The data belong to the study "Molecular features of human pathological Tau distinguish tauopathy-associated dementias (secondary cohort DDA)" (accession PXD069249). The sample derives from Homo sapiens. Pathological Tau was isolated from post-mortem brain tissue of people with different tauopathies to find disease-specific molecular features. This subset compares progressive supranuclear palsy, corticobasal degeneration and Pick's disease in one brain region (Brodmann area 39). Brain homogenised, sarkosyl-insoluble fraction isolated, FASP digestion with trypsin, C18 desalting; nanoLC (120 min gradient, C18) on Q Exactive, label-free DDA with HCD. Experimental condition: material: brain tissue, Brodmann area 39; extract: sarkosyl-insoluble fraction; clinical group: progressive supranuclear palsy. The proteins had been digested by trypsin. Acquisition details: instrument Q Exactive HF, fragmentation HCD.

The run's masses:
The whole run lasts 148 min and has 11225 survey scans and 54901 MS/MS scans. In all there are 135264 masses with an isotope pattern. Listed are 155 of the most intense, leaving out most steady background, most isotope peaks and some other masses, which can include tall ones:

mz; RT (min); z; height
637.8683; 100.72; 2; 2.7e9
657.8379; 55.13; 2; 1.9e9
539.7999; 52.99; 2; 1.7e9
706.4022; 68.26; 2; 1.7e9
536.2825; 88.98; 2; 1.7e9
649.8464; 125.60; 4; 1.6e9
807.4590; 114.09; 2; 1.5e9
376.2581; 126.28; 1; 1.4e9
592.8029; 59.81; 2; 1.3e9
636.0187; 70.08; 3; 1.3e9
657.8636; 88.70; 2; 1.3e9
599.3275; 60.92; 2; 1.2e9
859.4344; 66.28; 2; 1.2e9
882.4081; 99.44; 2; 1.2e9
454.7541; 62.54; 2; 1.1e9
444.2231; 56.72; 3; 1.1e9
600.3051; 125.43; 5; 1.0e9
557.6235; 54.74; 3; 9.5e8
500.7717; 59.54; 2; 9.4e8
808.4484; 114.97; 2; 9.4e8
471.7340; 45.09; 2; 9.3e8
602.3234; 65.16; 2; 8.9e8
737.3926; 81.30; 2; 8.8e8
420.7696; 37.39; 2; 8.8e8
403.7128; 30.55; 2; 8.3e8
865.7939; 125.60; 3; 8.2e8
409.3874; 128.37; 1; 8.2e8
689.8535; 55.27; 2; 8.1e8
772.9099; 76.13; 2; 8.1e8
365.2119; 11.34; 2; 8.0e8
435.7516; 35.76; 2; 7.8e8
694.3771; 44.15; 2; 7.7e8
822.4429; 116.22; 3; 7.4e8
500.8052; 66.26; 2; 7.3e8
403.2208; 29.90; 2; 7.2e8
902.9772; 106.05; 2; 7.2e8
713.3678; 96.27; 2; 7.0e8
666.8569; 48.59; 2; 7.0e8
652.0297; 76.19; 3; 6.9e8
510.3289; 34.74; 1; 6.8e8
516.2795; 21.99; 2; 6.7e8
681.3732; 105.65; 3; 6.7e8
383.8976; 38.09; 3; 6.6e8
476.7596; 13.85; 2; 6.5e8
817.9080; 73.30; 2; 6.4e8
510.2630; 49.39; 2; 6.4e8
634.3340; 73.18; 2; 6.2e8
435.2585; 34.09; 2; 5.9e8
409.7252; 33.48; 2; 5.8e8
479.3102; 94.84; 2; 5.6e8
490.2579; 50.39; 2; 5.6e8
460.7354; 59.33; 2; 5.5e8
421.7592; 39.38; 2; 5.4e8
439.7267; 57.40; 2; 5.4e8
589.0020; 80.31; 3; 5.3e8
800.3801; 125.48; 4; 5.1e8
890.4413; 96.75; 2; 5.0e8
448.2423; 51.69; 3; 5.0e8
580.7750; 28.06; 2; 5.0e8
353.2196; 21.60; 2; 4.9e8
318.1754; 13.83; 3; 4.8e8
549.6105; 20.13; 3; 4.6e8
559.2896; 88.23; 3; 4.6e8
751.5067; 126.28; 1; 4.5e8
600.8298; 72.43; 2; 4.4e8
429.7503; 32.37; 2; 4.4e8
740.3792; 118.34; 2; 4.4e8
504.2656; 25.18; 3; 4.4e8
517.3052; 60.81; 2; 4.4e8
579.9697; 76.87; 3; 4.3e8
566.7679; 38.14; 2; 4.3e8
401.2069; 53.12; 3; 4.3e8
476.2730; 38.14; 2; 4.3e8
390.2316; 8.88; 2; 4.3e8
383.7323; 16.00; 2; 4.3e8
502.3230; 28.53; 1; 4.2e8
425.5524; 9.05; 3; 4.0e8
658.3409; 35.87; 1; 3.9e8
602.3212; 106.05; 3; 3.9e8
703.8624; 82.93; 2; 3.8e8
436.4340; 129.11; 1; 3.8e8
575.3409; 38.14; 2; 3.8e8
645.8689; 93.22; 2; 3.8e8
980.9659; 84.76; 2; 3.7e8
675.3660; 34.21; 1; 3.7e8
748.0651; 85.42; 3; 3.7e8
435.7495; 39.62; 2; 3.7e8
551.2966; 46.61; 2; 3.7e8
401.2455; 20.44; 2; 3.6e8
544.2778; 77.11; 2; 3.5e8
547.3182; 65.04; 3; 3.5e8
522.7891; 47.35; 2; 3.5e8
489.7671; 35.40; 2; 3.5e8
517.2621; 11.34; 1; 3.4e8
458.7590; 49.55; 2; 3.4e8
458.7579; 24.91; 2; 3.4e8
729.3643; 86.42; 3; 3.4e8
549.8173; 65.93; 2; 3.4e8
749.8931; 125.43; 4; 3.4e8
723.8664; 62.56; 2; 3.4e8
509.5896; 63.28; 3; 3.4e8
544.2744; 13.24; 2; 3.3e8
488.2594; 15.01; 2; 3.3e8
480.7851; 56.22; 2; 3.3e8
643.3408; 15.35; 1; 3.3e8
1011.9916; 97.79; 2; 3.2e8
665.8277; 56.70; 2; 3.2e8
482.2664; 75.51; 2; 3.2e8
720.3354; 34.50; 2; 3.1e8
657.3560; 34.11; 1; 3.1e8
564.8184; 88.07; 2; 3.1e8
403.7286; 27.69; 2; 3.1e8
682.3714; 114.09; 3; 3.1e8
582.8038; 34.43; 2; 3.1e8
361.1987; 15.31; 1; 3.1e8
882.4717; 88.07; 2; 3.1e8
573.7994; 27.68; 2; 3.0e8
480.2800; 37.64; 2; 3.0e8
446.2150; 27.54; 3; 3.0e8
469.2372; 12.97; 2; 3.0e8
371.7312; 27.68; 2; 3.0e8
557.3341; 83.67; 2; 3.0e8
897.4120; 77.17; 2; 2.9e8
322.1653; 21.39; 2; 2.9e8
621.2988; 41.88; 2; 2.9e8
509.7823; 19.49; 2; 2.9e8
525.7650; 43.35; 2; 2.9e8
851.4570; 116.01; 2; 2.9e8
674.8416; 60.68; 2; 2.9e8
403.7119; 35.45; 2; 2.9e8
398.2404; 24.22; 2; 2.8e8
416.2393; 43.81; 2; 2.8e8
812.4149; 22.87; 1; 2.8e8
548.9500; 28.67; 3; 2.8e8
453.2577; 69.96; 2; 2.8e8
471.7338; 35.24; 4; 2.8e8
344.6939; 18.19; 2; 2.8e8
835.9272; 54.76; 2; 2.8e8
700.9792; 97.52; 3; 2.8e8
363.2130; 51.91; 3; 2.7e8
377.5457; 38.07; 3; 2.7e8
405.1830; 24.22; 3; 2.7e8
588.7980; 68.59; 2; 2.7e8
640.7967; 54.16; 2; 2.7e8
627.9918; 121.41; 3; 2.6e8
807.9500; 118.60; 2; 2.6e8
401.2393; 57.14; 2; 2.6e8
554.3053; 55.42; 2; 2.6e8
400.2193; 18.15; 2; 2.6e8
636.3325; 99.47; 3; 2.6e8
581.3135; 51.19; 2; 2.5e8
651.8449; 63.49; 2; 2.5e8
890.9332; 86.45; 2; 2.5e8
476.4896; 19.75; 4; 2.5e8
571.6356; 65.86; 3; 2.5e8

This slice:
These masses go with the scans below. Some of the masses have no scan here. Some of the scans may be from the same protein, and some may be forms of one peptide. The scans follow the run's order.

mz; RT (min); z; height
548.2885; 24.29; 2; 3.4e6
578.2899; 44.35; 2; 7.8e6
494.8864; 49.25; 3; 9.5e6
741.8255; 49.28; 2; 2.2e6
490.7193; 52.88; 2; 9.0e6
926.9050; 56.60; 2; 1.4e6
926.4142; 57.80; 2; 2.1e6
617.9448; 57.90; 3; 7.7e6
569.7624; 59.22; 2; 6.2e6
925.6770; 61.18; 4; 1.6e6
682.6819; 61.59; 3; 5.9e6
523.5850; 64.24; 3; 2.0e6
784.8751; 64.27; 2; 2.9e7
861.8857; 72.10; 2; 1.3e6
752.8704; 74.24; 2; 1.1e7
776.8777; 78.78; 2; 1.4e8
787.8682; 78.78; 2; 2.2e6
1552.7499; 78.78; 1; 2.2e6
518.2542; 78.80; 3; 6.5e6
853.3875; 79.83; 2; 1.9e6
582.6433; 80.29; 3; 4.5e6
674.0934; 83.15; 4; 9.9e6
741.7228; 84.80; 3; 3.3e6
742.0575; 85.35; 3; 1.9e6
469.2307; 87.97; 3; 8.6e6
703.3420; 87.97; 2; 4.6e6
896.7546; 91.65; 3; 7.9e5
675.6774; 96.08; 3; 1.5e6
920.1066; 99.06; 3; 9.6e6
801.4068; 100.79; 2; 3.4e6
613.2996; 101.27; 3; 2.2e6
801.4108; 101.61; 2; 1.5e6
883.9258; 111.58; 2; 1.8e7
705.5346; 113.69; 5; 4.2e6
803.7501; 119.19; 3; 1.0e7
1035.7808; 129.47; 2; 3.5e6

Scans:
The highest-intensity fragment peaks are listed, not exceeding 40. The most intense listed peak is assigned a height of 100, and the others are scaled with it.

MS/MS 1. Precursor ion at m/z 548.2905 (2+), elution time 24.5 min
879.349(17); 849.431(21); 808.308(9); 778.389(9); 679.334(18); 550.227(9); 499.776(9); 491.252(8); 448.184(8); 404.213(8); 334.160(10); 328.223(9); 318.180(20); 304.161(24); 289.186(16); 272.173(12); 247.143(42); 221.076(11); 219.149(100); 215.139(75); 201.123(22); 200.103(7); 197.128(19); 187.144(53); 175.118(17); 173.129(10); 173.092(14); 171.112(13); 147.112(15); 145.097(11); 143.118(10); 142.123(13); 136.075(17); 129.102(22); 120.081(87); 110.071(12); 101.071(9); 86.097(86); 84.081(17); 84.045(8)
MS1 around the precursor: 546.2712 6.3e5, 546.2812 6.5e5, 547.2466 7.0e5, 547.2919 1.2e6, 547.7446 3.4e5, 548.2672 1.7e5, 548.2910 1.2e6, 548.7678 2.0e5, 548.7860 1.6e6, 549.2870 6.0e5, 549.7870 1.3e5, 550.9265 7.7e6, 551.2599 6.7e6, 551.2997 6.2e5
Sequence: FVAVTSSN[+0.9840]AAK
Probability correct: 99%
Source protein: Dihydropyrimidinase-related protein 5 (DPYSL5, Q9BPU6)
Peak identities: 84.081 (imm(K-NH3)); 120.081 (imm(F)); 129.102 (y1-H2O); 143.118 (VA-CO internal); 147.112 (y1); 171.112 (VA internal); 201.123 (y2-NH3); 219.149 (a2); 247.143 (b2); 289.186 (y3); 318.180 (b3); 404.213 (y4); 778.389 (y8); 849.431 (y9)

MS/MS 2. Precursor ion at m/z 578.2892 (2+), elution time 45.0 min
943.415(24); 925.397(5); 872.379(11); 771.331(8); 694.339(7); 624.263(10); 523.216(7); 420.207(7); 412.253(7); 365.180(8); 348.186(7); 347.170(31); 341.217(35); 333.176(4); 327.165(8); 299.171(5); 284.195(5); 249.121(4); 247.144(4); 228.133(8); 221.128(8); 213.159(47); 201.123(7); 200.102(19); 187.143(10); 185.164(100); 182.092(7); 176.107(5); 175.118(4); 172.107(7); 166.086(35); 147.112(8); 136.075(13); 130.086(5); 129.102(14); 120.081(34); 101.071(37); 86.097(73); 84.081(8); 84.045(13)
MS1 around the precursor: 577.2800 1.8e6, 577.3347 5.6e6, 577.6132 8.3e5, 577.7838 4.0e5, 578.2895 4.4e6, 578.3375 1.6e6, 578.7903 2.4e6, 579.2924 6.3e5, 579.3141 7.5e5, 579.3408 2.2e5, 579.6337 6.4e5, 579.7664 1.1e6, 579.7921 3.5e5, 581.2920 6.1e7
Sequence: VIATFTCSGEK
Probability correct: 99%
Source protein: 4-trimethylaminobutyraldehyde dehydrogenase (ALDH9A1, P49189)
Peak identities: 84.045 (imm(E-H2O)); 84.081 (imm(K-NH3)); 86.097 (imm(L/I)); 120.081 (imm(F)); 129.102 (y1-H2O); 130.086 (y1-NH3); 147.112 (y1); 185.164 (a2); 213.159 (b2); 221.128 (TF-CO internal); 249.121 (TF internal); 284.195 (b3); 333.176 (y3); 420.207 (y4); 523.216 (y5); 624.263 (y6); 771.331 (y7); 872.379 (y8); 925.397 (y9-H2O); 943.415 (y9)

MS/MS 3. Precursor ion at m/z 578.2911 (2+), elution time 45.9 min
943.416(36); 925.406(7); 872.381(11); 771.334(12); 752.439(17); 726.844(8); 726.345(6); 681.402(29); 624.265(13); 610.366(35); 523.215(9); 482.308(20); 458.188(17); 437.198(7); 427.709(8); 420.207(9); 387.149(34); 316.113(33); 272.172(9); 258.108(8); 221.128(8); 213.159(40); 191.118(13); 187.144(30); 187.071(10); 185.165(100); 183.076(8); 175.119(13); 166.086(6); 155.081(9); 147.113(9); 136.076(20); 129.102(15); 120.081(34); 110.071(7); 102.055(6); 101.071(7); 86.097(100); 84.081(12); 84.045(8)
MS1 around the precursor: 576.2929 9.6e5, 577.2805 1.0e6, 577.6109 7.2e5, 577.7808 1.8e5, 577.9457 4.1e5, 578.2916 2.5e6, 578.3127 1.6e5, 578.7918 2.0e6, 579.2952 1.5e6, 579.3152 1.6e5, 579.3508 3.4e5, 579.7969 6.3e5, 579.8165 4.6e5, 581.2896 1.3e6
The same precursor as scan 2. Shared peaks include scan 2's b2, y1, y4, y5, y6, y7, y8 and y9.
Sequence: VIATFTCSGEK
Probability correct: 99%
Source protein: 4-trimethylaminobutyraldehyde dehydrogenase (ALDH9A1, P49189)
Peak identities: 84.045 (imm(E-H2O)); 84.081 (imm(K-NH3)); 86.097 (imm(L/I)); 102.055 (imm(E)); 120.081 (imm(F)); 129.102 (y1-H2O); 147.113 (y1); 185.165 (a2); 187.071 (GE internal); 213.159 (b2); 420.207 (y4); 523.215 (y5); 624.265 (y6); 771.334 (y7); 872.381 (y8); 925.406 (y9-H2O); 943.416 (y9)

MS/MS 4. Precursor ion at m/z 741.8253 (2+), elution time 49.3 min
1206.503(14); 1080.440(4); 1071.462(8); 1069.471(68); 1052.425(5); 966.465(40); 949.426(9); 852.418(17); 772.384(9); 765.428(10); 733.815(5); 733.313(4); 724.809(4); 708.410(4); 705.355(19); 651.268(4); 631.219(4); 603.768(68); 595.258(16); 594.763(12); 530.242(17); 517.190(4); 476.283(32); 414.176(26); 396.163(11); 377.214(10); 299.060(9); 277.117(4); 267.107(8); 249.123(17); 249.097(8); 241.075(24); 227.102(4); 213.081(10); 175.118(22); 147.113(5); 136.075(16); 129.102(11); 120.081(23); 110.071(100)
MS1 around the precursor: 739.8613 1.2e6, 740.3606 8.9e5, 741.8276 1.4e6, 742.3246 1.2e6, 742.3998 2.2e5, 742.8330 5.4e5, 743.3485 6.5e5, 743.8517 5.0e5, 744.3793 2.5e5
Sequence: FEHCNFNDVTTR
Probability correct: 99%
Source protein: CD59 glycoprotein (CD59, P13987)
Peak identities: 110.071 (imm(H)); 120.081 (imm(F)); 175.118 (y1); 213.081 (HC-CO internal); 241.075 (HC internal); 249.097 (EH-H2O internal); 249.123 (a2); 267.107 (EH internal); 277.117 (b2); 377.214 (y3); 396.163 (b3-H2O); 414.176 (b3); 476.283 (y4); 517.190 (b4); 594.763 (y10-H2O++); 595.258 (y10-NH3++); 603.768 (y10++); 705.355 (y6); 733.313 (parent-NH3++); 733.815 (parent-NH3++ 13C); 852.418 (y7); 949.426 (y8-NH3); 966.465 (y8); 1069.471 (y9)

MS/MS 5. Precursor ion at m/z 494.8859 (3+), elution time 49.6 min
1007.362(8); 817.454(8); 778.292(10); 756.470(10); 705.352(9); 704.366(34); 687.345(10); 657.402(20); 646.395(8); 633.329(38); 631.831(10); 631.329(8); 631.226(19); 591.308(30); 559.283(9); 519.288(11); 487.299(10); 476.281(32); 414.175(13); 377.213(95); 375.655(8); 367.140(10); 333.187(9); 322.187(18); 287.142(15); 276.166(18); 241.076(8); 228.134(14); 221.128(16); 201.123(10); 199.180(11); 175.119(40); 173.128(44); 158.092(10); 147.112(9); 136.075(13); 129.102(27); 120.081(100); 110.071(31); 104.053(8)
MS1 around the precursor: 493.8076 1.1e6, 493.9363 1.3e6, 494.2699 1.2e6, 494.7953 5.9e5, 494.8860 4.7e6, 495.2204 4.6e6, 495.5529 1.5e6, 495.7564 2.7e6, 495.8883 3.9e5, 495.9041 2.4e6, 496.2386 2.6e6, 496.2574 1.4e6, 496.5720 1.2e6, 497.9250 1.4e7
The same neutral mass as scan 4, at another charge and at about the same time. Shared peaks include that scan's b3, y1, y3, y4 and y6.
Sequence: FEHCNFNDVTTR
Probability correct: 99%
Source protein: CD59 glycoprotein (CD59, P13987)
Peak identities: 110.071 (imm(H)); 120.081 (imm(F)); 158.092 (y1-NH3); 173.128 (VT-CO internal); 175.119 (y1); 201.123 (VT internal); 241.076 (HC internal); 276.166 (y2); 377.213 (y3); 414.175 (b3); 476.281 (y4); 591.308 (y5); 631.226 (b5); 687.345 (y6-H2O); 705.352 (y6); 778.292 (b6); 1007.362 (b8)

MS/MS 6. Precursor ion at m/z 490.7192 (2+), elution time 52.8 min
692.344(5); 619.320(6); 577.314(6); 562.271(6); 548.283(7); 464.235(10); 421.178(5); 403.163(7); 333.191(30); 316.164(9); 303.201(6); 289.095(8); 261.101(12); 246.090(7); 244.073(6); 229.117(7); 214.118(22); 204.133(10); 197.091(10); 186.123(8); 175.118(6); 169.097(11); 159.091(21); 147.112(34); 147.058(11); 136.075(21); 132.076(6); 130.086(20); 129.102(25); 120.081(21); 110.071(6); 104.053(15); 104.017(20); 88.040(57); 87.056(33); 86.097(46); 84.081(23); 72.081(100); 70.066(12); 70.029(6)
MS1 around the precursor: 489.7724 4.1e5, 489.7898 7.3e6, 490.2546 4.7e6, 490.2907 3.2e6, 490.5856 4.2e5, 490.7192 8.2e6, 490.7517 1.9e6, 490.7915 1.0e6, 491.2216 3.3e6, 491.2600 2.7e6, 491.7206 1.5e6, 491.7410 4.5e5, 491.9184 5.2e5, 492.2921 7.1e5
Sequence: NC[+71.0371]DLMWK
Probability correct: 75%
Source protein: Dihydropteridine reductase (QDPR, P09417), if the peptide is right
Peak identities: 84.081 (imm(K-NH3)); 86.097 (imm(L/I)); 87.056 (a1); 88.040 (imm(D)); 104.053 (imm(M)); 129.102 (y1-H2O); 130.086 (y1-NH3); 147.112 (y1); 159.091 (imm(W)); 261.101 (a2); 289.095 (b2); 316.164 (y2-NH3); 333.191 (y2); 403.163 (C[+71.0371]DL internal); 464.235 (y3); 577.314 (y4); 692.344 (y5)

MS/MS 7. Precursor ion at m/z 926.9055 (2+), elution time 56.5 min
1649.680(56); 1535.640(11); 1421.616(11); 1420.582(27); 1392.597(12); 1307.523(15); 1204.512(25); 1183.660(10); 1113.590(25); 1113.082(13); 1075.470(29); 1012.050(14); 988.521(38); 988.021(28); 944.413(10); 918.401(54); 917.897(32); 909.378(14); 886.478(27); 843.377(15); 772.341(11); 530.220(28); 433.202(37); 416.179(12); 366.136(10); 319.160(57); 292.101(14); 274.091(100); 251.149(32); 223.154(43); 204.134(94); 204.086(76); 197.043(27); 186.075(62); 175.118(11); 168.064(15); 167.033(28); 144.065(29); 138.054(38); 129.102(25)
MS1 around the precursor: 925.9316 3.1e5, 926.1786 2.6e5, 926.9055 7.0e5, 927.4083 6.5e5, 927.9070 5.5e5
Sequence: EREDEIATMECINN[+0.9840]GK
Probability correct: 99%
Source protein: 4-trimethylaminobutyraldehyde dehydrogenase (ALDH9A1, P49189)
Peak identities: 129.102 (y1-H2O); 204.134 (y2); 319.160 (y3); 416.179 (y4-NH3); 433.202 (y4); 530.220 (b4); 772.341 (b6); 843.377 (b7); 909.378 (y8); 917.897 (parent-H2O++); 918.401 (parent-H2O++ 13C); 1075.470 (b9); 1204.512 (b10); 1307.523 (b11); 1649.680 (b14)

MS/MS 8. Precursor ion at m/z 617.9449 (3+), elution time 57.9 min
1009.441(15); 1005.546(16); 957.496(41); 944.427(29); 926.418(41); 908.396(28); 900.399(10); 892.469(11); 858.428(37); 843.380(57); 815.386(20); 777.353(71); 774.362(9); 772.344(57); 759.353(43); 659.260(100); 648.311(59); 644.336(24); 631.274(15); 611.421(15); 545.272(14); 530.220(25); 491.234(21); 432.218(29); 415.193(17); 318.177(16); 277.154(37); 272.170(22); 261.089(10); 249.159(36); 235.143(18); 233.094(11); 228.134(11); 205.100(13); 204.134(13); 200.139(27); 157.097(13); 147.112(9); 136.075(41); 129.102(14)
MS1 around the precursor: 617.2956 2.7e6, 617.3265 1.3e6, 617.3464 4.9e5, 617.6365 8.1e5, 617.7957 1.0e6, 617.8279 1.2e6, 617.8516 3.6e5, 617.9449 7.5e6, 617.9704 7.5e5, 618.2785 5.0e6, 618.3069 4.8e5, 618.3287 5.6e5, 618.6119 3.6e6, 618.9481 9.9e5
Compared with scan 7, the neutral mass is about 0.98 Da lighter. The peaks in common include scan 7's b4, b6, b7 and y2. Moved by the same mass: that scan's y3 to 318.177, y4 to 432.218, y8 to 908.396.
Sequence: EREDEIATMECINNGK
Probability correct: 99%
Source protein: 4-trimethylaminobutyraldehyde dehydrogenase (ALDH9A1, P49189)
Peak identities: 129.102 (y1-H2O); 147.112 (y1); 200.139 (IN-CO internal); 204.134 (y2); 205.100 (TM-CO internal); 228.134 (IN internal); 233.094 (TM internal); 261.089 (ME internal); 318.177 (y3); 415.193 (b3); 432.218 (y4); 530.220 (b4); 648.311 (y6); 659.260 (b5); 772.344 (b6); 777.353 (y7); 815.386 (a7); 843.380 (b7); 908.396 (y8); 926.418 (b8-H2O); 944.427 (b8); 1009.441 (y9)

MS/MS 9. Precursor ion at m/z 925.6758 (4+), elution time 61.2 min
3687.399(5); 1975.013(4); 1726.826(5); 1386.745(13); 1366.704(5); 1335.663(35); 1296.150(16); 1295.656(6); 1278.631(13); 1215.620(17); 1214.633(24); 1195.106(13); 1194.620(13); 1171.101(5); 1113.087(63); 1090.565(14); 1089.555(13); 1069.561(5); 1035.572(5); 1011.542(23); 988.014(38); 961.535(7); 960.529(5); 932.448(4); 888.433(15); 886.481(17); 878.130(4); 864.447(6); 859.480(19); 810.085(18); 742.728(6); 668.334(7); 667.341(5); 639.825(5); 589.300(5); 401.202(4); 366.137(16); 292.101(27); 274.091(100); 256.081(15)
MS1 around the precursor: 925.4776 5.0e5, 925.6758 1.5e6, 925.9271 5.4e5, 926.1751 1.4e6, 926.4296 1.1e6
Sequence: no peptide assigned

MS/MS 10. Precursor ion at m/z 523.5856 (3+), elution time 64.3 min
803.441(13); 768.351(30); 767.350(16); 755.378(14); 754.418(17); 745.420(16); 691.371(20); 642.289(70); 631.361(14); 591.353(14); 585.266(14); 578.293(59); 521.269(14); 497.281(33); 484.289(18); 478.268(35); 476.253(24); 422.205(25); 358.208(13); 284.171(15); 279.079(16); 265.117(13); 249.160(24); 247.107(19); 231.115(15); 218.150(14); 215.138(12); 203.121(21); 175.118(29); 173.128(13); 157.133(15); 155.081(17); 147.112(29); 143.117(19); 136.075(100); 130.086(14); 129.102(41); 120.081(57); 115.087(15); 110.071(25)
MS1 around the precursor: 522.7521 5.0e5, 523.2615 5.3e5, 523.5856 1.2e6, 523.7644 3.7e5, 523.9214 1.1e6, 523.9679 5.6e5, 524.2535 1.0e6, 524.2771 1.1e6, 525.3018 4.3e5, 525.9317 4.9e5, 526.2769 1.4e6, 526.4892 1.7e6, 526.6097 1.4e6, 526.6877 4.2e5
Sequence: AALDGTPGMIGYGM[+15.9949]AK
Probability correct: 90%
Source protein: Dihydropteridine reductase (QDPR, P09417)
Peak identities: 115.087 (a2); 129.102 (y1-H2O); 130.086 (y1-NH3); 136.075 (imm(Y)); 147.112 (y1); 218.150 (y2); 358.208 (y4-CH4SO); 422.205 (y4); 521.269 (y5-CH4SO); 578.293 (y6-CH4SO); 585.266 (y5); 642.289 (y6); 691.371 (y7-CH4SO); 755.378 (y7)

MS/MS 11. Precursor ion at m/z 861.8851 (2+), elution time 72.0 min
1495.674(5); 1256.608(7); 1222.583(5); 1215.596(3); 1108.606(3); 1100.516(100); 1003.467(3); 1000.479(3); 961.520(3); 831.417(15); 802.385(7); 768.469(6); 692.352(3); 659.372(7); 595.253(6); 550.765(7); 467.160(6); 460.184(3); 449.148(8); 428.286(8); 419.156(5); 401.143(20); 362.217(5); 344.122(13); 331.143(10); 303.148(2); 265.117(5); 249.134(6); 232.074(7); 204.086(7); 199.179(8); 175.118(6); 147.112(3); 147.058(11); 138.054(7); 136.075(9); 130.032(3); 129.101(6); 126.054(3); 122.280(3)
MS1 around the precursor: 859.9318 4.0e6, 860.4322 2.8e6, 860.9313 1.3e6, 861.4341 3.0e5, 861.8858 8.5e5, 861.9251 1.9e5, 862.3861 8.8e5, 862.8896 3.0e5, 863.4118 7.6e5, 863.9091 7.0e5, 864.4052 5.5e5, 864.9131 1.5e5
Sequence: EYC[+71.0371]GVPGDGDEELLR
Probability correct: 40%
Source protein: Protein AMBP (AMBP, P02760), if the peptide is right
Peak identities: 136.075 (imm(Y)); 175.118 (y1); 232.074 (C[+71.0371]G internal); 265.117 (a2); 331.143 (C[+71.0371]GV internal); 449.148 (b3-H2O); 467.160 (b3); 550.765 (y10++); 659.372 (y5); 831.417 (y7); 1003.467 (y9); 1100.516 (y10); 1256.608 (y12)

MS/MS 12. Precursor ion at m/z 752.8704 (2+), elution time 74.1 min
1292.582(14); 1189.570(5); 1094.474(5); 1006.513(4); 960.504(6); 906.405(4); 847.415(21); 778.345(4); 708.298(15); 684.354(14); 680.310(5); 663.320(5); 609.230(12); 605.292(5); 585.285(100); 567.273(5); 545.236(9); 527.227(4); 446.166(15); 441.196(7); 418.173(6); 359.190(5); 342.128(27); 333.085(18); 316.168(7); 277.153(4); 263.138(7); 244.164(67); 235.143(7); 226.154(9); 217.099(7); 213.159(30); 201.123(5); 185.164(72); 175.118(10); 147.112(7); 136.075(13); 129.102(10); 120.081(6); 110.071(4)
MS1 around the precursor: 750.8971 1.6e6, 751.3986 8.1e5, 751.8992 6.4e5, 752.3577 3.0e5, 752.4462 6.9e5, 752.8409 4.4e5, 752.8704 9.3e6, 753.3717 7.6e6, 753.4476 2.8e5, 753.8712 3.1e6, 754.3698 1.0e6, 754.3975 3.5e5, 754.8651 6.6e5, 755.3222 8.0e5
Sequence: VLCGGDIYVPEDPK
Probability correct: 99%
Source protein: 4-trimethylaminobutyraldehyde dehydrogenase (ALDH9A1, P49189)
Peak identities: 129.102 (y1-H2O); 136.075 (imm(Y)); 147.112 (y1); 185.164 (a2); 213.159 (b2); 217.099 (LC internal); 226.154 (y2-H2O); 235.143 (YV-CO internal); 244.164 (y2); 263.138 (YV internal); 277.153 (IY internal); 316.168 (b3); 333.085 (CGGD internal); 342.128 (PED internal); 359.190 (y3); 441.196 (VPED internal); 527.227 (b6-H2O); 545.236 (b6); 567.273 (y5-H2O); 585.285 (y5); 684.354 (y6); 847.415 (y7); 960.504 (y8); 1189.570 (y11); 1292.582 (y12)

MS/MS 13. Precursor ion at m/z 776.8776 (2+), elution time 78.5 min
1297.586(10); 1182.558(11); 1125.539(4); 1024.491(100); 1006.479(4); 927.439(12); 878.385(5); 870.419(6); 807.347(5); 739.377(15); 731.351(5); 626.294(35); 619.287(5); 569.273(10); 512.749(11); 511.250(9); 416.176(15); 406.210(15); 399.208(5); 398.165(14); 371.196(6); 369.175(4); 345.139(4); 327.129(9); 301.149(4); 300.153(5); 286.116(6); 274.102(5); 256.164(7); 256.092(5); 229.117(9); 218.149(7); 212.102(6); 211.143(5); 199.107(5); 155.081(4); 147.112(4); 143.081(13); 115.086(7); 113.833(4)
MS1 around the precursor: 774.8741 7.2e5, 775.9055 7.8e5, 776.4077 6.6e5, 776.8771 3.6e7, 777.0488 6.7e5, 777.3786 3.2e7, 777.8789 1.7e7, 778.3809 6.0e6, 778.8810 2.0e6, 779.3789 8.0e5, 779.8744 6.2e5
Relative to scan 10, the neutral mass is about 15.99 Da lighter. The peaks in common include scan 10's y1 and y2. Shifted by that mass: that scan's y4 to 406.210, y5 to 569.273, y6 to 626.294, y7 to 739.377.
Sequence: AALDGTPGMIGYGMAK
Probability correct: 99%
Source protein: Dihydropteridine reductase (QDPR, P09417)
Peak identities: 115.086 (a2); 143.081 (b2); 147.112 (y1); 155.081 (PG internal); 199.107 (TP internal); 218.149 (y2); 229.117 (LD internal); 256.092 (DGT-H2O internal); 256.164 (b3); 274.102 (DGT internal); 300.153 (ALD internal); 406.210 (y4); 511.250 (b6-H2O); 512.749 (y10++); 569.273 (y5); 619.287 (PGMIGY internal); 626.294 (y6); 739.377 (y7); 870.419 (y8); 927.439 (y9); 1024.491 (y10); 1125.539 (y11); 1182.558 (y12); 1297.586 (y13)

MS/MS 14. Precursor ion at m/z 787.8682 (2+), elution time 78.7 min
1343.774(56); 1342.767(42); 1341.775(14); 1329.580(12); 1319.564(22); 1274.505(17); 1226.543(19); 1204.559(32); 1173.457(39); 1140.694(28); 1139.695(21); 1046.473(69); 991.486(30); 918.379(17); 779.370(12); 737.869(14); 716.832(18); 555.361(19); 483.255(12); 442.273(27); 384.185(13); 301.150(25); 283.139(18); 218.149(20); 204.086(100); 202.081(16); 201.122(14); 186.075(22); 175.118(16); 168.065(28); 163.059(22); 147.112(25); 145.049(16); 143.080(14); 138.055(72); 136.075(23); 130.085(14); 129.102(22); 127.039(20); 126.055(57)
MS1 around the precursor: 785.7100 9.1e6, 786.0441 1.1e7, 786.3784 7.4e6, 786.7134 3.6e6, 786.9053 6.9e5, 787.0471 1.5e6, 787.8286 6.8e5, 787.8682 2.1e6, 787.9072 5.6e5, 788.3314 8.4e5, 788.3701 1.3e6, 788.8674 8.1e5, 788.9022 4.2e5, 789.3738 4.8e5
Sequence: unassigned

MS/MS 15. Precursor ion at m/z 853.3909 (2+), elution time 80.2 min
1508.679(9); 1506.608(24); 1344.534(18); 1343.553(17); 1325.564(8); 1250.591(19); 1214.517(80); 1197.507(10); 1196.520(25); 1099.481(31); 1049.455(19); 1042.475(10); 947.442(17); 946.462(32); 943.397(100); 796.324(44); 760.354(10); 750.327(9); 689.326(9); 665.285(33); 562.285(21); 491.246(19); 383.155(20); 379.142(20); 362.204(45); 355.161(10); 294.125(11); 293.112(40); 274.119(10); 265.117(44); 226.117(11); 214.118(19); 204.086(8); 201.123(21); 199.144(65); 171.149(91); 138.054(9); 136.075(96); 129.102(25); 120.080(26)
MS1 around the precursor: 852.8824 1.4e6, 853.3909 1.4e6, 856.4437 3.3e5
Sequence: VVYEN[+0.9840]GVFMCAEGTGK picked at isotope +1
Probability correct: 90%
Source protein: Dihydropyrimidinase-related protein 5 (DPYSL5, Q9BPU6)
Peak identities: 120.080 (imm(F)); 129.102 (y1-H2O); 136.075 (imm(Y)); 171.149 (a2); 199.144 (b2); 265.117 (YE-CO internal); 293.112 (YE internal); 362.204 (b3); 491.246 (b4); 562.285 (y6); 665.285 (y7); 796.324 (y8); 943.397 (y9); 1042.475 (y10); 1099.481 (y11); 1196.520 (b11-H2O); 1197.507 (b11-NH3); 1214.517 (b11); 1325.564 (b12-H2O); 1343.553 (b12); 1506.608 (y14)

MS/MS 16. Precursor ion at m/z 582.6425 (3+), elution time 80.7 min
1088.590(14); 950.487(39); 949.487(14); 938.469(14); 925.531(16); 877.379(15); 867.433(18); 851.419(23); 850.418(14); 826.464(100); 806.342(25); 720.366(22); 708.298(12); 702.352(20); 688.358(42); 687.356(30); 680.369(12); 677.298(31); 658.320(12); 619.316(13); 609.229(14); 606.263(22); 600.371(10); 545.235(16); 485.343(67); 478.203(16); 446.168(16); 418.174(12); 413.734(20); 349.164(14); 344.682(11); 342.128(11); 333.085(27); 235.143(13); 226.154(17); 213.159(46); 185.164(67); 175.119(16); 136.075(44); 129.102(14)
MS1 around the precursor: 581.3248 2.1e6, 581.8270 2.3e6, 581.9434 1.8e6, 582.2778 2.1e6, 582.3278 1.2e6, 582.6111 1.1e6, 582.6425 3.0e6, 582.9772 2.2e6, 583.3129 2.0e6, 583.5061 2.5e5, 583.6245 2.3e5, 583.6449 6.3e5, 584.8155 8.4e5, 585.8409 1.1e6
Relative to scan 12, the neutral mass is about 241.18 Da heavier. Shared peaks include that scan's b2 and b6. Moved by the same mass: scan 12's y2 to 485.343 (y4 here), y3 to 600.371 (y5 here), y5 to 826.464 (y7 here), y6 to 925.531 (y8 here), y7 to 1088.590 (y9 here).
Sequence: VLCGGDIYVPEDPKLK
Probability correct: 99%
Source protein: 4-trimethylaminobutyraldehyde dehydrogenase (ALDH9A1, P49189)
Peak identities: 129.102 (y1-H2O); 136.075 (imm(Y)); 185.164 (a2); 213.159 (b2); 226.154 (PK internal); 333.085 (CGGD internal); 342.128 (PED internal); 413.734 (y7++); 485.343 (y4); 545.235 (b6); 600.371 (y5); 658.320 (b7); 826.464 (y7); 925.531 (y8); 1088.590 (y9)
Likely interfering peptide: DRYALTFAEAQEACR (3+), giving 175.119 (y1); 349.164 (y3); 478.203 (y4); 606.263 (y5); 619.316 (b5); 677.298 (y6); 720.366 (b6); 806.342 (y7); 867.433 (b7); 877.379 (y8); 938.469 (b8)

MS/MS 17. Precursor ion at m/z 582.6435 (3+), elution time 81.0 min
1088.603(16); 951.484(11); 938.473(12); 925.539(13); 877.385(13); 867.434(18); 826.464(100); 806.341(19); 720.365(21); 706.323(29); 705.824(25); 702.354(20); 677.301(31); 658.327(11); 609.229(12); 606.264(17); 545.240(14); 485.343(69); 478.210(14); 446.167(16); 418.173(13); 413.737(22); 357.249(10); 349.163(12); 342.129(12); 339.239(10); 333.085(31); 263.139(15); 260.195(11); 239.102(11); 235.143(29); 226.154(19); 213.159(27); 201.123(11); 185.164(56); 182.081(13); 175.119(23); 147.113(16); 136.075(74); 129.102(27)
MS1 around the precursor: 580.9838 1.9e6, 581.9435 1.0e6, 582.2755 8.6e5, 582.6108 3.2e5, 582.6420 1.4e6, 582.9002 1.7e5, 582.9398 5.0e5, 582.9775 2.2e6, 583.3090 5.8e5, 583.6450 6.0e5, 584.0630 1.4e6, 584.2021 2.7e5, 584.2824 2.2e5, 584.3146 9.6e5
Same precursor as scan 16 and at about the same time. Shared peaks include scan 16's b2, b6, b7, y4, y7, y7++, y8 and y9.
Sequence: VLCGGDIYVPEDPKLK
Probability correct: 99%
Source protein: 4-trimethylaminobutyraldehyde dehydrogenase (ALDH9A1, P49189)
Peak identities: 129.102 (y1-H2O); 136.075 (imm(Y)); 147.113 (y1); 185.164 (a2); 213.159 (b2); 226.154 (PK internal); 235.143 (YV-CO internal); 260.195 (y2); 263.139 (YV internal); 333.085 (CGGD internal); 339.239 (PKL internal); 342.129 (PED internal); 413.737 (y7++); 485.343 (y4); 545.240 (b6); 658.327 (b7); 826.464 (y7); 925.539 (y8); 1088.603 (y9)
Likely interfering peptide: DRYALTFAEAQEACR (3+), giving 175.119 (y1); 349.163 (y3); 478.210 (y4); 606.264 (y5); 677.301 (y6); 720.365 (b6); 806.341 (y7); 867.434 (b7); 877.385 (y8); 938.473 (b8)

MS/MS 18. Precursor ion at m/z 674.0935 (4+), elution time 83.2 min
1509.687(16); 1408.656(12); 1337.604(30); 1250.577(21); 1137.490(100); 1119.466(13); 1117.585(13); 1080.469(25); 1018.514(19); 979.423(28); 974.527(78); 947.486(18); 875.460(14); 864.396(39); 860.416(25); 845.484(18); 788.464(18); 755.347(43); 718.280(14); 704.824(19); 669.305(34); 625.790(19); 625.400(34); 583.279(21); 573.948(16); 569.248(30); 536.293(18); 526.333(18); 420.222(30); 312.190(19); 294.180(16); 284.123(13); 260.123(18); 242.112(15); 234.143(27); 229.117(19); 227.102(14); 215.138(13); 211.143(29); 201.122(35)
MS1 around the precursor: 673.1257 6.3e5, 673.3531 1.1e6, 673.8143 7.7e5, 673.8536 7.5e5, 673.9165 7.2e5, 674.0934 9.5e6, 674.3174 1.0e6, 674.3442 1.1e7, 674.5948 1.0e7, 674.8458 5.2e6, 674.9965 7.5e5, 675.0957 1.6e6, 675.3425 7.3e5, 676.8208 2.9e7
Sequence: no peptide assigned

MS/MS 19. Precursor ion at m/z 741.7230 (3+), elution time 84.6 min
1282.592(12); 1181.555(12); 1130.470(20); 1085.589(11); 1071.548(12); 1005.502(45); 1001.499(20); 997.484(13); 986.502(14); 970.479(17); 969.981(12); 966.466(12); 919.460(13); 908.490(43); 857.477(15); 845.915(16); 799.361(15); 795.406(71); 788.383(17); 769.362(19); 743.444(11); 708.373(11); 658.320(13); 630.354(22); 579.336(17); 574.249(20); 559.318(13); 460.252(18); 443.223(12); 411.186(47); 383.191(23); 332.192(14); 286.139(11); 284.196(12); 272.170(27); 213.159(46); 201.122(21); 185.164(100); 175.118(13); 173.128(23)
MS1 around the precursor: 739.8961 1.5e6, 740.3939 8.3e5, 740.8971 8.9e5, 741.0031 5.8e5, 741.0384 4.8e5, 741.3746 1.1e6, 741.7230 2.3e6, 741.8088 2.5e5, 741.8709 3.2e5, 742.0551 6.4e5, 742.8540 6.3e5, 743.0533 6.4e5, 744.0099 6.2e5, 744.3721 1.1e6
Sequence: VIATFTCSGEKEVNLAVQNAK picked at isotope +1
Probability correct: 99%
Source protein: 4-trimethylaminobutyraldehyde dehydrogenase (ALDH9A1, P49189)
Peak identities: 185.164 (a2); 201.122 (y2-NH3); 213.159 (b2); 284.196 (b3); 332.192 (y3); 443.223 (y4-NH3); 460.252 (y4); 559.318 (y5); 630.354 (y6); 743.444 (y7); 788.383 (b15-NH3++); 795.406 (y15++); 845.915 (y16++); 857.477 (y8); 919.460 (y17++); 969.981 (y18++); 970.479 (y18++ 13C); 1005.502 (y19++); 1085.589 (y10)

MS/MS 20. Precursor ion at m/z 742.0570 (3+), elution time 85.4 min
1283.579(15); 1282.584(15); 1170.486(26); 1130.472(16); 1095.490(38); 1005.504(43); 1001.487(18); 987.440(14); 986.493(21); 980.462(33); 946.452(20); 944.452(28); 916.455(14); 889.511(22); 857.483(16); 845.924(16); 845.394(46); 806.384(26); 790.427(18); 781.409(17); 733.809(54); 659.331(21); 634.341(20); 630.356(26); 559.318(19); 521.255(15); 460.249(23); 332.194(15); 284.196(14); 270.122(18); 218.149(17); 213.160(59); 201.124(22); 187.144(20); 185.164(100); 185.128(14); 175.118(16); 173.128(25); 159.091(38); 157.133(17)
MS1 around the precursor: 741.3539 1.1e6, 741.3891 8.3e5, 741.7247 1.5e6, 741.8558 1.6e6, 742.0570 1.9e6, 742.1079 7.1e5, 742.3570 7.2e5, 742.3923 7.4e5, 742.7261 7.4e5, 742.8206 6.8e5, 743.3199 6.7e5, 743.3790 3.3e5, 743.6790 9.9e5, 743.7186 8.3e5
Sequence: VIATFTCSGEKEVNLAVQNAK picked at isotope +2
Probability correct: 90%
Source protein: 4-trimethylaminobutyraldehyde dehydrogenase (ALDH9A1, P49189)
Peak identities: 185.164 (a2); 201.124 (y2-NH3); 213.160 (b2); 218.149 (y2); 284.196 (b3); 332.194 (y3); 460.249 (y4); 559.318 (y5); 630.356 (y6); 845.924 (y16++); 857.483 (y8); 1005.504 (y19++)

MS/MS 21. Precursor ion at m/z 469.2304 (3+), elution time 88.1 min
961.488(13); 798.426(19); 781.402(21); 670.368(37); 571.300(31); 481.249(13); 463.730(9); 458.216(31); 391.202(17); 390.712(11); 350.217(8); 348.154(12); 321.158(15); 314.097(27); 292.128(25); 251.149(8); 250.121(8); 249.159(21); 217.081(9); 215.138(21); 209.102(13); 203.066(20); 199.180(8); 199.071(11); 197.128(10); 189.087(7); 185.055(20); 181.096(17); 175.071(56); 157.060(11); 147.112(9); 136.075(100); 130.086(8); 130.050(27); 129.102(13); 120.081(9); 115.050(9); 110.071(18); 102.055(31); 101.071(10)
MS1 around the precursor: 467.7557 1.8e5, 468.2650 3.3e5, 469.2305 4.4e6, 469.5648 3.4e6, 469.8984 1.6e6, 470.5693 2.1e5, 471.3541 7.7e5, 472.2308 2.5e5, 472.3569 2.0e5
Sequence: DSELYQVLHACK
Probability correct: 99%
Source protein: Dihydropyrimidinase-related protein 5 (DPYSL5, Q9BPU6)
Peak identities: 101.071 (imm(Q)); 102.055 (imm(E)); 110.071 (imm(H)); 129.102 (y1-H2O); 130.086 (y1-NH3); 136.075 (imm(Y)); 147.112 (y1); 175.071 (a2); 185.055 (b2-H2O); 189.087 (SE-CO internal); 199.071 (SE-H2O internal); 203.066 (b2); 209.102 (HA internal); 217.081 (SE internal); 250.121 (y2); 251.149 (LH internal); 292.128 (YQ internal); 314.097 (b3-H2O); 321.158 (y3); 350.217 (VLH internal); 391.202 (y7-NH3++); 458.216 (y4); 481.249 (y8++); 571.300 (y5); 670.368 (y6); 781.402 (y7-NH3); 798.426 (y7); 961.488 (y8)

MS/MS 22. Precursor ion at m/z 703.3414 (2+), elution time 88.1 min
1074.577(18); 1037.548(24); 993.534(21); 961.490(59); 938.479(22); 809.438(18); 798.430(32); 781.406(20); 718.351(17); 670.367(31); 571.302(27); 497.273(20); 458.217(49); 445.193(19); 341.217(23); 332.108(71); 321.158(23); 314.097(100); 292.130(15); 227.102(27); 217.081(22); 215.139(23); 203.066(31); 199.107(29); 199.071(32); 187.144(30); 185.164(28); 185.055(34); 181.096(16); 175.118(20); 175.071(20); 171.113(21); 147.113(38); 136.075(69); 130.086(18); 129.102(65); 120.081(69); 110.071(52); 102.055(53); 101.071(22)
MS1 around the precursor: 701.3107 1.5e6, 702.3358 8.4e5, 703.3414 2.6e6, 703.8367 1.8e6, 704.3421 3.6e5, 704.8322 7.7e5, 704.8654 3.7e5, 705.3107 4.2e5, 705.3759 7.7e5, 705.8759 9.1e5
The same neutral mass as scan 21, at another charge and at about the same time. Recurring here: that scan's b2, y1, y3, y4, y5, y6, y7 and y8.
Sequence: DSELYQVLHACK
Probability correct: 99%
Source protein: Dihydropyrimidinase-related protein 5 (DPYSL5, Q9BPU6)
Peak identities: 101.071 (imm(Q)); 102.055 (imm(E)); 110.071 (imm(H)); 129.102 (y1-H2O); 130.086 (y1-NH3); 136.075 (imm(Y)); 147.113 (y1); 175.071 (a2); 185.055 (b2-H2O); 199.071 (SE-H2O internal); 203.066 (b2); 217.081 (SE internal); 292.130 (YQ internal); 314.097 (b3-H2O); 321.158 (y3); 332.108 (b3); 341.217 (QVL internal); 445.193 (b4); 458.217 (y4); 571.302 (y5); 670.367 (y6); 781.406 (y7-NH3); 798.430 (y7); 961.490 (y8); 1074.577 (y9)

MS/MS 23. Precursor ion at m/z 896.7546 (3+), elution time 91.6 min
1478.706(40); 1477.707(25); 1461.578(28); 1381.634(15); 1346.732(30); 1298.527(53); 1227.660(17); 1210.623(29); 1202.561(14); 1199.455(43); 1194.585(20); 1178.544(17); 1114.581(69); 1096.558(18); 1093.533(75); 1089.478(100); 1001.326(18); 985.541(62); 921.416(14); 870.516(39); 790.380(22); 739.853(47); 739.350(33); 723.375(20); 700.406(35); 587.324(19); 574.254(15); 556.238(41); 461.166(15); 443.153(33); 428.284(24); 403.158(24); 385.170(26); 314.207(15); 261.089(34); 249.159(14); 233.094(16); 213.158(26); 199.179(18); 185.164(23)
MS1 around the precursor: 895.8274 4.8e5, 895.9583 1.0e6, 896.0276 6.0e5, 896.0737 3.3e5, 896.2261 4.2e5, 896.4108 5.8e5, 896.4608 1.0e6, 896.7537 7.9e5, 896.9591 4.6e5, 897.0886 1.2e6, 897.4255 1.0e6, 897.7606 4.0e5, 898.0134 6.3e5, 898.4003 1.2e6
Sequence: VVNDDCTHEADVYIEN[+0.9840]GIIQQVGR
Probability correct: 90%
Source protein: Dihydropyrimidinase-related protein 5 (DPYSL5, Q9BPU6)
Peak identities: 587.324 (y5); 700.406 (y6); 870.516 (y8); 985.541 (y9); 1096.558 (y10-H2O); 1114.581 (y10); 1199.455 (b11); 1210.623 (y11-NH3); 1227.660 (y11); 1298.527 (b12); 1461.578 (b13)

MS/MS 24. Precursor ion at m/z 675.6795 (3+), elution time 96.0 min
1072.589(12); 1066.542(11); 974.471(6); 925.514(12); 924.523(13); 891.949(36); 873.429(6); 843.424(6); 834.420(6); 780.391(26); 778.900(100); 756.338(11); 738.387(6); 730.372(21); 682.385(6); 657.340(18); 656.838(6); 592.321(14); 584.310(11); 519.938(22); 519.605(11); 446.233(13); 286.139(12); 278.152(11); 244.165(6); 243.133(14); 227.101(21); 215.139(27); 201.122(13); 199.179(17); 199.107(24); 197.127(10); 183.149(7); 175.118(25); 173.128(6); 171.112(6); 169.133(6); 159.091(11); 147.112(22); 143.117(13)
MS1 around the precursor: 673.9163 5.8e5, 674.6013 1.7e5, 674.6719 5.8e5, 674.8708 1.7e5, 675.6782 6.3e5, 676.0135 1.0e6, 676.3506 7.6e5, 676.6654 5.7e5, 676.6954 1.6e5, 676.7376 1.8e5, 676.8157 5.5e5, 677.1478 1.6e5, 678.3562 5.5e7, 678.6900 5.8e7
Sequence: IEPEPFENCLLRPGSPAR
Probability correct: 90%
Source protein: Glutathione synthetase (GSS, P48637)
Peak identities: 175.118 (y1); 199.107 (EP-CO internal); 215.139 (a2); 227.101 (EP internal); 243.133 (b2); 584.310 (y6); 592.321 (y11++); 656.838 (y12++); 730.372 (y13++); 778.900 (y14++); 834.420 (y15-H2O++); 843.424 (y15++); 891.949 (y16++)

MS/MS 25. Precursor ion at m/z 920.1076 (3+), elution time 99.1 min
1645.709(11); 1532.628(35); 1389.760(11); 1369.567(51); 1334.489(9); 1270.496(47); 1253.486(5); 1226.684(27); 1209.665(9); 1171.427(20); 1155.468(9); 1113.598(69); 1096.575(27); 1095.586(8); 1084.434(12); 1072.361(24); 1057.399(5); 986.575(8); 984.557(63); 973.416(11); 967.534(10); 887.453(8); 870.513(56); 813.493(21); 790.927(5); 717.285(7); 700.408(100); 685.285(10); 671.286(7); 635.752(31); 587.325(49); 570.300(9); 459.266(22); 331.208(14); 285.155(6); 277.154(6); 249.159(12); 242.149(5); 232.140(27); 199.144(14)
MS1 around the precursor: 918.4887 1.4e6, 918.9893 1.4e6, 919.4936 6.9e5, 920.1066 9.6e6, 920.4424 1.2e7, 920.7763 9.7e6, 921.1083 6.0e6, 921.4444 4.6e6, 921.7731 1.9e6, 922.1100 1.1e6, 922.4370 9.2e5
Relative to scan 23, the neutral mass is about 70.06 Da heavier. The peaks in common include that scan's y5, y6 and y8.
Sequence: VVNDDC[+71.0371]THEADVYIENGIIQQVGR
Probability correct: 70%
Source protein: Dihydropyrimidinase-related protein 5 (DPYSL5, Q9BPU6), if the peptide is right
Peak identities: 199.144 (b2); 232.140 (y2); 242.149 (IQ internal); 249.159 (YI-CO internal); 277.154 (YI internal); 285.155 (NGI internal); 331.208 (y3); 459.266 (y4); 570.300 (y5-NH3); 587.325 (y5); 635.752 (b11++); 685.285 (b12++); 700.408 (y6); 717.285 (b6); 813.493 (y7); 870.513 (y8); 967.534 (y9-NH3); 973.416 (b17++); 984.557 (y9); 1084.434 (b9); 1095.586 (y10-H2O); 1096.575 (y10-NH3); 1113.598 (y10); 1155.468 (b10); 1209.665 (y11-NH3); 1226.684 (y11); 1270.496 (b11); 1369.567 (b12); 1532.628 (b13); 1645.709 (b14)

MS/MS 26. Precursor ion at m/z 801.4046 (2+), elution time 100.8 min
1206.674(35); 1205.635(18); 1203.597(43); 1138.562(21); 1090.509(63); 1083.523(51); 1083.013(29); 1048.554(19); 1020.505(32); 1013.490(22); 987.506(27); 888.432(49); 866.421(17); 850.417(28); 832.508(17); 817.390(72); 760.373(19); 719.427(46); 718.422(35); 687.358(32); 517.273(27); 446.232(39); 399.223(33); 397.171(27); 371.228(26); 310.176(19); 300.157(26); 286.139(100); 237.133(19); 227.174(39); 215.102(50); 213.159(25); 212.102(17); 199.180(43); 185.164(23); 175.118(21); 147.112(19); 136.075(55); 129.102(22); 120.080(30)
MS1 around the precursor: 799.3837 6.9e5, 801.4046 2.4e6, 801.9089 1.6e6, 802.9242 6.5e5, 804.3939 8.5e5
Sequence: VDAILCVAGGWAGGNAK
Probability correct: 90%
Source protein: Dihydropteridine reductase (QDPR, P09417)
Peak identities: 129.102 (y1-H2O); 147.112 (y1); 199.180 (IL-CO internal); 215.102 (b2); 227.174 (IL internal); 286.139 (b3); 300.157 (DAI internal); 371.228 (a4); 399.223 (b4); 446.232 (y5); 517.273 (y6); 760.373 (y8); 817.390 (y9); 888.432 (y10); 987.506 (y11); 1090.509 (y12); 1138.562 (b12-H2O); 1203.597 (y13)

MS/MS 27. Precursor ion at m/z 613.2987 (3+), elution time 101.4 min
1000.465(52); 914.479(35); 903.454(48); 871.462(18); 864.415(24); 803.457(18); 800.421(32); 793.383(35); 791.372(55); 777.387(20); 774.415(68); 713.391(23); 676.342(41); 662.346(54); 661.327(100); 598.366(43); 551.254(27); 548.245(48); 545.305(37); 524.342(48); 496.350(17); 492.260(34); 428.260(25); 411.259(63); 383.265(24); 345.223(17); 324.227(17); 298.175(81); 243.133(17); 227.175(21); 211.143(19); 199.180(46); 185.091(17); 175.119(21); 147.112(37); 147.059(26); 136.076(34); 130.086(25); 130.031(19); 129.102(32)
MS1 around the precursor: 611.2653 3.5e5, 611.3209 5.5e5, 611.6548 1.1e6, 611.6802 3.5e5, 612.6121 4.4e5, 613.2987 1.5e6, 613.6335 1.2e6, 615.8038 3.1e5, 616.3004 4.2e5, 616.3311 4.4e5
Sequence: SPLIIFSDC[+71.0371]DMNNAVK
Probability correct: 70%
Source protein: 4-trimethylaminobutyraldehyde dehydrogenase (ALDH9A1, P49189), if the peptide is right
Peak identities: 129.102 (y1-H2O); 130.086 (y1-NH3); 147.112 (y1); 185.091 (b2); 298.175 (b3); 324.227 (PLI internal); 383.265 (a4); 411.259 (b4); 496.350 (a5); 524.342 (b5); 545.305 (y5); 676.342 (y6); 791.372 (y7)

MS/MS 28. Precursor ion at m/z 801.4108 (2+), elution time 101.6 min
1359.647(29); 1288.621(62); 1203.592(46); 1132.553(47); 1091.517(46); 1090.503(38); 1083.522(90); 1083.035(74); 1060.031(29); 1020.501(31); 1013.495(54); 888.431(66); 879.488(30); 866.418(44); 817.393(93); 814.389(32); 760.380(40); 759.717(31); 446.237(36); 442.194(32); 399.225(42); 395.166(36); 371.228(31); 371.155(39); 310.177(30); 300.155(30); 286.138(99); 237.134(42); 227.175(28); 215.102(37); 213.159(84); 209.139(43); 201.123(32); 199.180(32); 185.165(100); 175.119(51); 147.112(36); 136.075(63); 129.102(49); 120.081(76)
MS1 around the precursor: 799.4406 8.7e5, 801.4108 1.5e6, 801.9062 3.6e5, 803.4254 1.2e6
The same precursor as scan 26. The peaks in common include that scan's b4, y1, y5, y8, y9, y10, y12 and y13.
Sequence: VDAILCVAGGWAGGNAK
Probability correct: 99%
Source protein: Dihydropteridine reductase (QDPR, P09417)
Peak identities: 129.102 (y1-H2O); 147.112 (y1); 201.123 (y2-NH3); 215.102 (b2); 286.138 (b3); 300.155 (DAI internal); 371.228 (a4); 399.225 (b4); 446.237 (y5); 760.380 (y8); 817.393 (y9); 888.431 (y10); 1090.503 (y12); 1203.592 (y13)

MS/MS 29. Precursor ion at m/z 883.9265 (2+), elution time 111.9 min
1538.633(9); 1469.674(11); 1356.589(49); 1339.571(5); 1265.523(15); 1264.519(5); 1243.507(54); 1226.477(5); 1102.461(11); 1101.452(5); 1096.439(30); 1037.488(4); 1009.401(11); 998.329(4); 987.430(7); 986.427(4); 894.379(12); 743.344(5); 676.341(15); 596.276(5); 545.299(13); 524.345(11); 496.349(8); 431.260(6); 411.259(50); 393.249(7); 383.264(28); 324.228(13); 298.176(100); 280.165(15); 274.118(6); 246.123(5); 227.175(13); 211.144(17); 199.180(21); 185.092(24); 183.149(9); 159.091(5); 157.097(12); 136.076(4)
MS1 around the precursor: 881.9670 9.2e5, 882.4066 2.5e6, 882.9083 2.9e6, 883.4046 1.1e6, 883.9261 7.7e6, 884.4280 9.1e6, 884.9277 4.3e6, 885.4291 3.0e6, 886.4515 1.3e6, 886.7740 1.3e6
Sequence: SPLIIFSDCDMNNAVK
Probability correct: 99%
Source protein: 4-trimethylaminobutyraldehyde dehydrogenase (ALDH9A1, P49189)
Peak identities: 157.097 (a2); 183.149 (PL-CO internal); 185.092 (b2); 211.144 (PL internal); 280.165 (b3-H2O); 298.176 (b3); 324.228 (PLI internal); 383.264 (a4); 393.249 (b4-H2O); 411.259 (b4); 431.260 (y4); 496.349 (a5); 524.345 (b5); 545.299 (y5); 676.341 (y6); 894.379 (y8); 1009.401 (y9); 1096.439 (y10); 1226.477 (y11-NH3); 1243.507 (y11); 1339.571 (y12-NH3); 1356.589 (y12); 1469.674 (y13)
Likely interfering peptide: LISWYDNEFGYSNR (2+), giving 227.175 (b2); 596.276 (y5); 743.344 (y6); 986.427 (y8); 1101.452 (y9); 1264.519 (y10)

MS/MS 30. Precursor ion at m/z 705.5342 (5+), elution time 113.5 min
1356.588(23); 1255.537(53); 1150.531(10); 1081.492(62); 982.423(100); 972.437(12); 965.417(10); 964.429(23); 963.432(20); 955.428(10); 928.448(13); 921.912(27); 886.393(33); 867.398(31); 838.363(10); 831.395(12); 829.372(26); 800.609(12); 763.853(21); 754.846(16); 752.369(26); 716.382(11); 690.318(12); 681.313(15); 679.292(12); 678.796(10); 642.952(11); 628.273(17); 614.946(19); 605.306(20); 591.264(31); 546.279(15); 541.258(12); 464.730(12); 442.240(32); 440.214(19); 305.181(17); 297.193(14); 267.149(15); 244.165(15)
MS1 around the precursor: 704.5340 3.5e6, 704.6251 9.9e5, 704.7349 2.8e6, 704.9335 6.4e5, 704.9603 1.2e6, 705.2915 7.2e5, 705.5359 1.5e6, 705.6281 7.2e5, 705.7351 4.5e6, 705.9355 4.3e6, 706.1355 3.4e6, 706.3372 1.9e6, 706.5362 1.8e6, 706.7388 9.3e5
Sequence: LVIPGGIDTSTHFHQTFMNATC[+71.0371]VDDFYHGTK
Probability correct: 40%
Source protein: Dihydropyrimidinase-related protein 5 (DPYSL5, Q9BPU6), if the peptide is right
Peak identities: 305.181 (y3); 440.214 (PGGID internal); 442.240 (y4); 541.258 (PGGIDT internal); 605.306 (y5); 628.273 (y10++); 678.796 (y11++); 679.292 (y11++ 13C); 752.369 (y6); 867.398 (y7); 982.423 (y8); 1081.492 (y9); 1255.537 (y10); 1356.588 (y11)

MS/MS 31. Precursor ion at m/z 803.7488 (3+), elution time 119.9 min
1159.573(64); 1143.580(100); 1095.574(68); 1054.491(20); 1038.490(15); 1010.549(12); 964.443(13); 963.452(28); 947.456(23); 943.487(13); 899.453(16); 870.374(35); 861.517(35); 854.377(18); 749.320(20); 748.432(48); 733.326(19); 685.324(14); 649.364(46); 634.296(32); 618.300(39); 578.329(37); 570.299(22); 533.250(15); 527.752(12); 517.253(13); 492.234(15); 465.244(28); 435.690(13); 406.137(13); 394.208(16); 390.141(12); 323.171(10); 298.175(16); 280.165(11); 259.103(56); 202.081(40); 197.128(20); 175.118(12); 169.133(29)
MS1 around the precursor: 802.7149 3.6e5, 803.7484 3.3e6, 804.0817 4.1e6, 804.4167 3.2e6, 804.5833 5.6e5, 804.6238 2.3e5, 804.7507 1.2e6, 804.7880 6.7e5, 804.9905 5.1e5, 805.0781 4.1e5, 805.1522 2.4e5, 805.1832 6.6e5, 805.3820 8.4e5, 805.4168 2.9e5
Sequence: NSGM[+15.9949]PPGAAAIAVLPVTLDTPMNR
Probability correct: 80%
Close rivals: NSGMPP[+15.9949]GAAAIAVLPVTLDTPMNR 5%
Source protein: Dihydropteridine reductase (QDPR, P09417)
Peak identities, assuming the first: 169.133 (PV-CO internal); 175.118 (y1); 197.128 (PV internal); 202.081 (b2); 259.103 (b3); 280.165 (PVT-H2O internal); 298.175 (PVT internal); 323.171 (PPGA internal); 394.208 (PPGAA internal); 406.137 (b4); 465.244 (PPGAAA internal); 517.253 (y4); 618.300 (y5); 733.326 (y6); 870.374 (b10); 947.456 (y8); 1054.491 (b12); 1095.574 (y22-H2O++); 1143.580 (y10)

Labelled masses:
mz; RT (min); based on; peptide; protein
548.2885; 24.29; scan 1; FVAVTSSN[+0.9840]AAK; DPYSL5
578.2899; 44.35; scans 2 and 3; VIATFTCSGEK; ALDH9A1
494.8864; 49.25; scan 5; FEHCNFNDVTTR; CD59
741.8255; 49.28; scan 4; FEHCNFNDVTTR; CD59
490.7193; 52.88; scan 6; NC[+71.0371]DLMWK (uncertain); QDPR, if the peptide is right
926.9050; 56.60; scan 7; EREDEIATMECINN[+0.9840]GK; ALDH9A1
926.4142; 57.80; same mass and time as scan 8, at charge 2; EREDEIATMECINNGK; ALDH9A1
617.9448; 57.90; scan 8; EREDEIATMECINNGK; ALDH9A1
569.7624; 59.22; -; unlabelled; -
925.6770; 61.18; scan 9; unlabelled; -
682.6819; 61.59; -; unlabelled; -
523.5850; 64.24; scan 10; AALDGTPGMIGYGM[+15.9949]AK; QDPR
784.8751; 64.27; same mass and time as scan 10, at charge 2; AALDGTPGMIGYGM[+15.9949]AK; QDPR
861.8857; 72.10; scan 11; EYC[+71.0371]GVPGDGDEELLR (only a guess); AMBP, if the peptide is right
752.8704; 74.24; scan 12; VLCGGDIYVPEDPK; ALDH9A1
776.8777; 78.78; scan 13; AALDGTPGMIGYGMAK; QDPR
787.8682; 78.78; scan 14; unlabelled; -
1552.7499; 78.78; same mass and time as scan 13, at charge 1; AALDGTPGMIGYGMAK; QDPR
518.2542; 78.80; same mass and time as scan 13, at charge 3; AALDGTPGMIGYGMAK; QDPR
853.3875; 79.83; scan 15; VVYEN[+0.9840]GVFMCAEGTGK picked at isotope +1; DPYSL5
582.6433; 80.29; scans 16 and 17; VLCGGDIYVPEDPKLK; ALDH9A1
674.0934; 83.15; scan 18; unlabelled; -
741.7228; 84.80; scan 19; VIATFTCSGEKEVNLAVQNAK picked at isotope +1; ALDH9A1
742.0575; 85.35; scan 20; VIATFTCSGEKEVNLAVQNAK picked at isotope +2; ALDH9A1
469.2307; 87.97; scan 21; DSELYQVLHACK; DPYSL5
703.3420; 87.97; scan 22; DSELYQVLHACK; DPYSL5
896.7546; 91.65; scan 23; VVNDDCTHEADVYIEN[+0.9840]GIIQQVGR; DPYSL5
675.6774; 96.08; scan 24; IEPEPFENCLLRPGSPAR; GSS
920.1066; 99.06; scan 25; VVNDDC[+71.0371]THEADVYIENGIIQQVGR (uncertain); DPYSL5, if the peptide is right
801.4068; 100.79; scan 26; VDAILCVAGGWAGGNAK; QDPR
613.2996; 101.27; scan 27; SPLIIFSDC[+71.0371]DMNNAVK (uncertain); ALDH9A1, if the peptide is right
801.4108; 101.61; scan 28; VDAILCVAGGWAGGNAK; QDPR
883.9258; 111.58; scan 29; SPLIIFSDCDMNNAVK; ALDH9A1
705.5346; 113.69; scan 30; LVIPGGIDTSTHFHQTFMNATC[+71.0371]VDDFYHGTK (only a guess); DPYSL5, if the peptide is right
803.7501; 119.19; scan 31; NSGM[+15.9949]PPGAAAIAVLPVTLDTPMNR (site uncertain); QDPR
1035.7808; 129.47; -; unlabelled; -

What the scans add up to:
- Scans 1, 15, 21, 22 and 23: 4 peptides of Dihydropyrimidinase-related protein 5 (DPYSL5, Q9BPU6). These scans cover residues 17-40, 171-182, 373-383 and 445-460 of its 564 residues. Scans 25 and 30 may belong here too.
- Scans 2, 3, 7, 8, 12, 16, 17, 19, 20 and 29: 6 peptides of 4-trimethylaminobutyraldehyde dehydrogenase (ALDH9A1, P49189). These scans cover residues 39-59, 86-101, 259-274 and 353-368 of its 494 residues. Scan 27 may belong here too.
- Scans 10, 13, 26, 28 and 31: 3 peptides of Dihydropteridine reductase (QDPR, P09417). These scans cover residues 80-96, 139-154 and 168-191 of its 244 residues. Scan 6 may belong here too.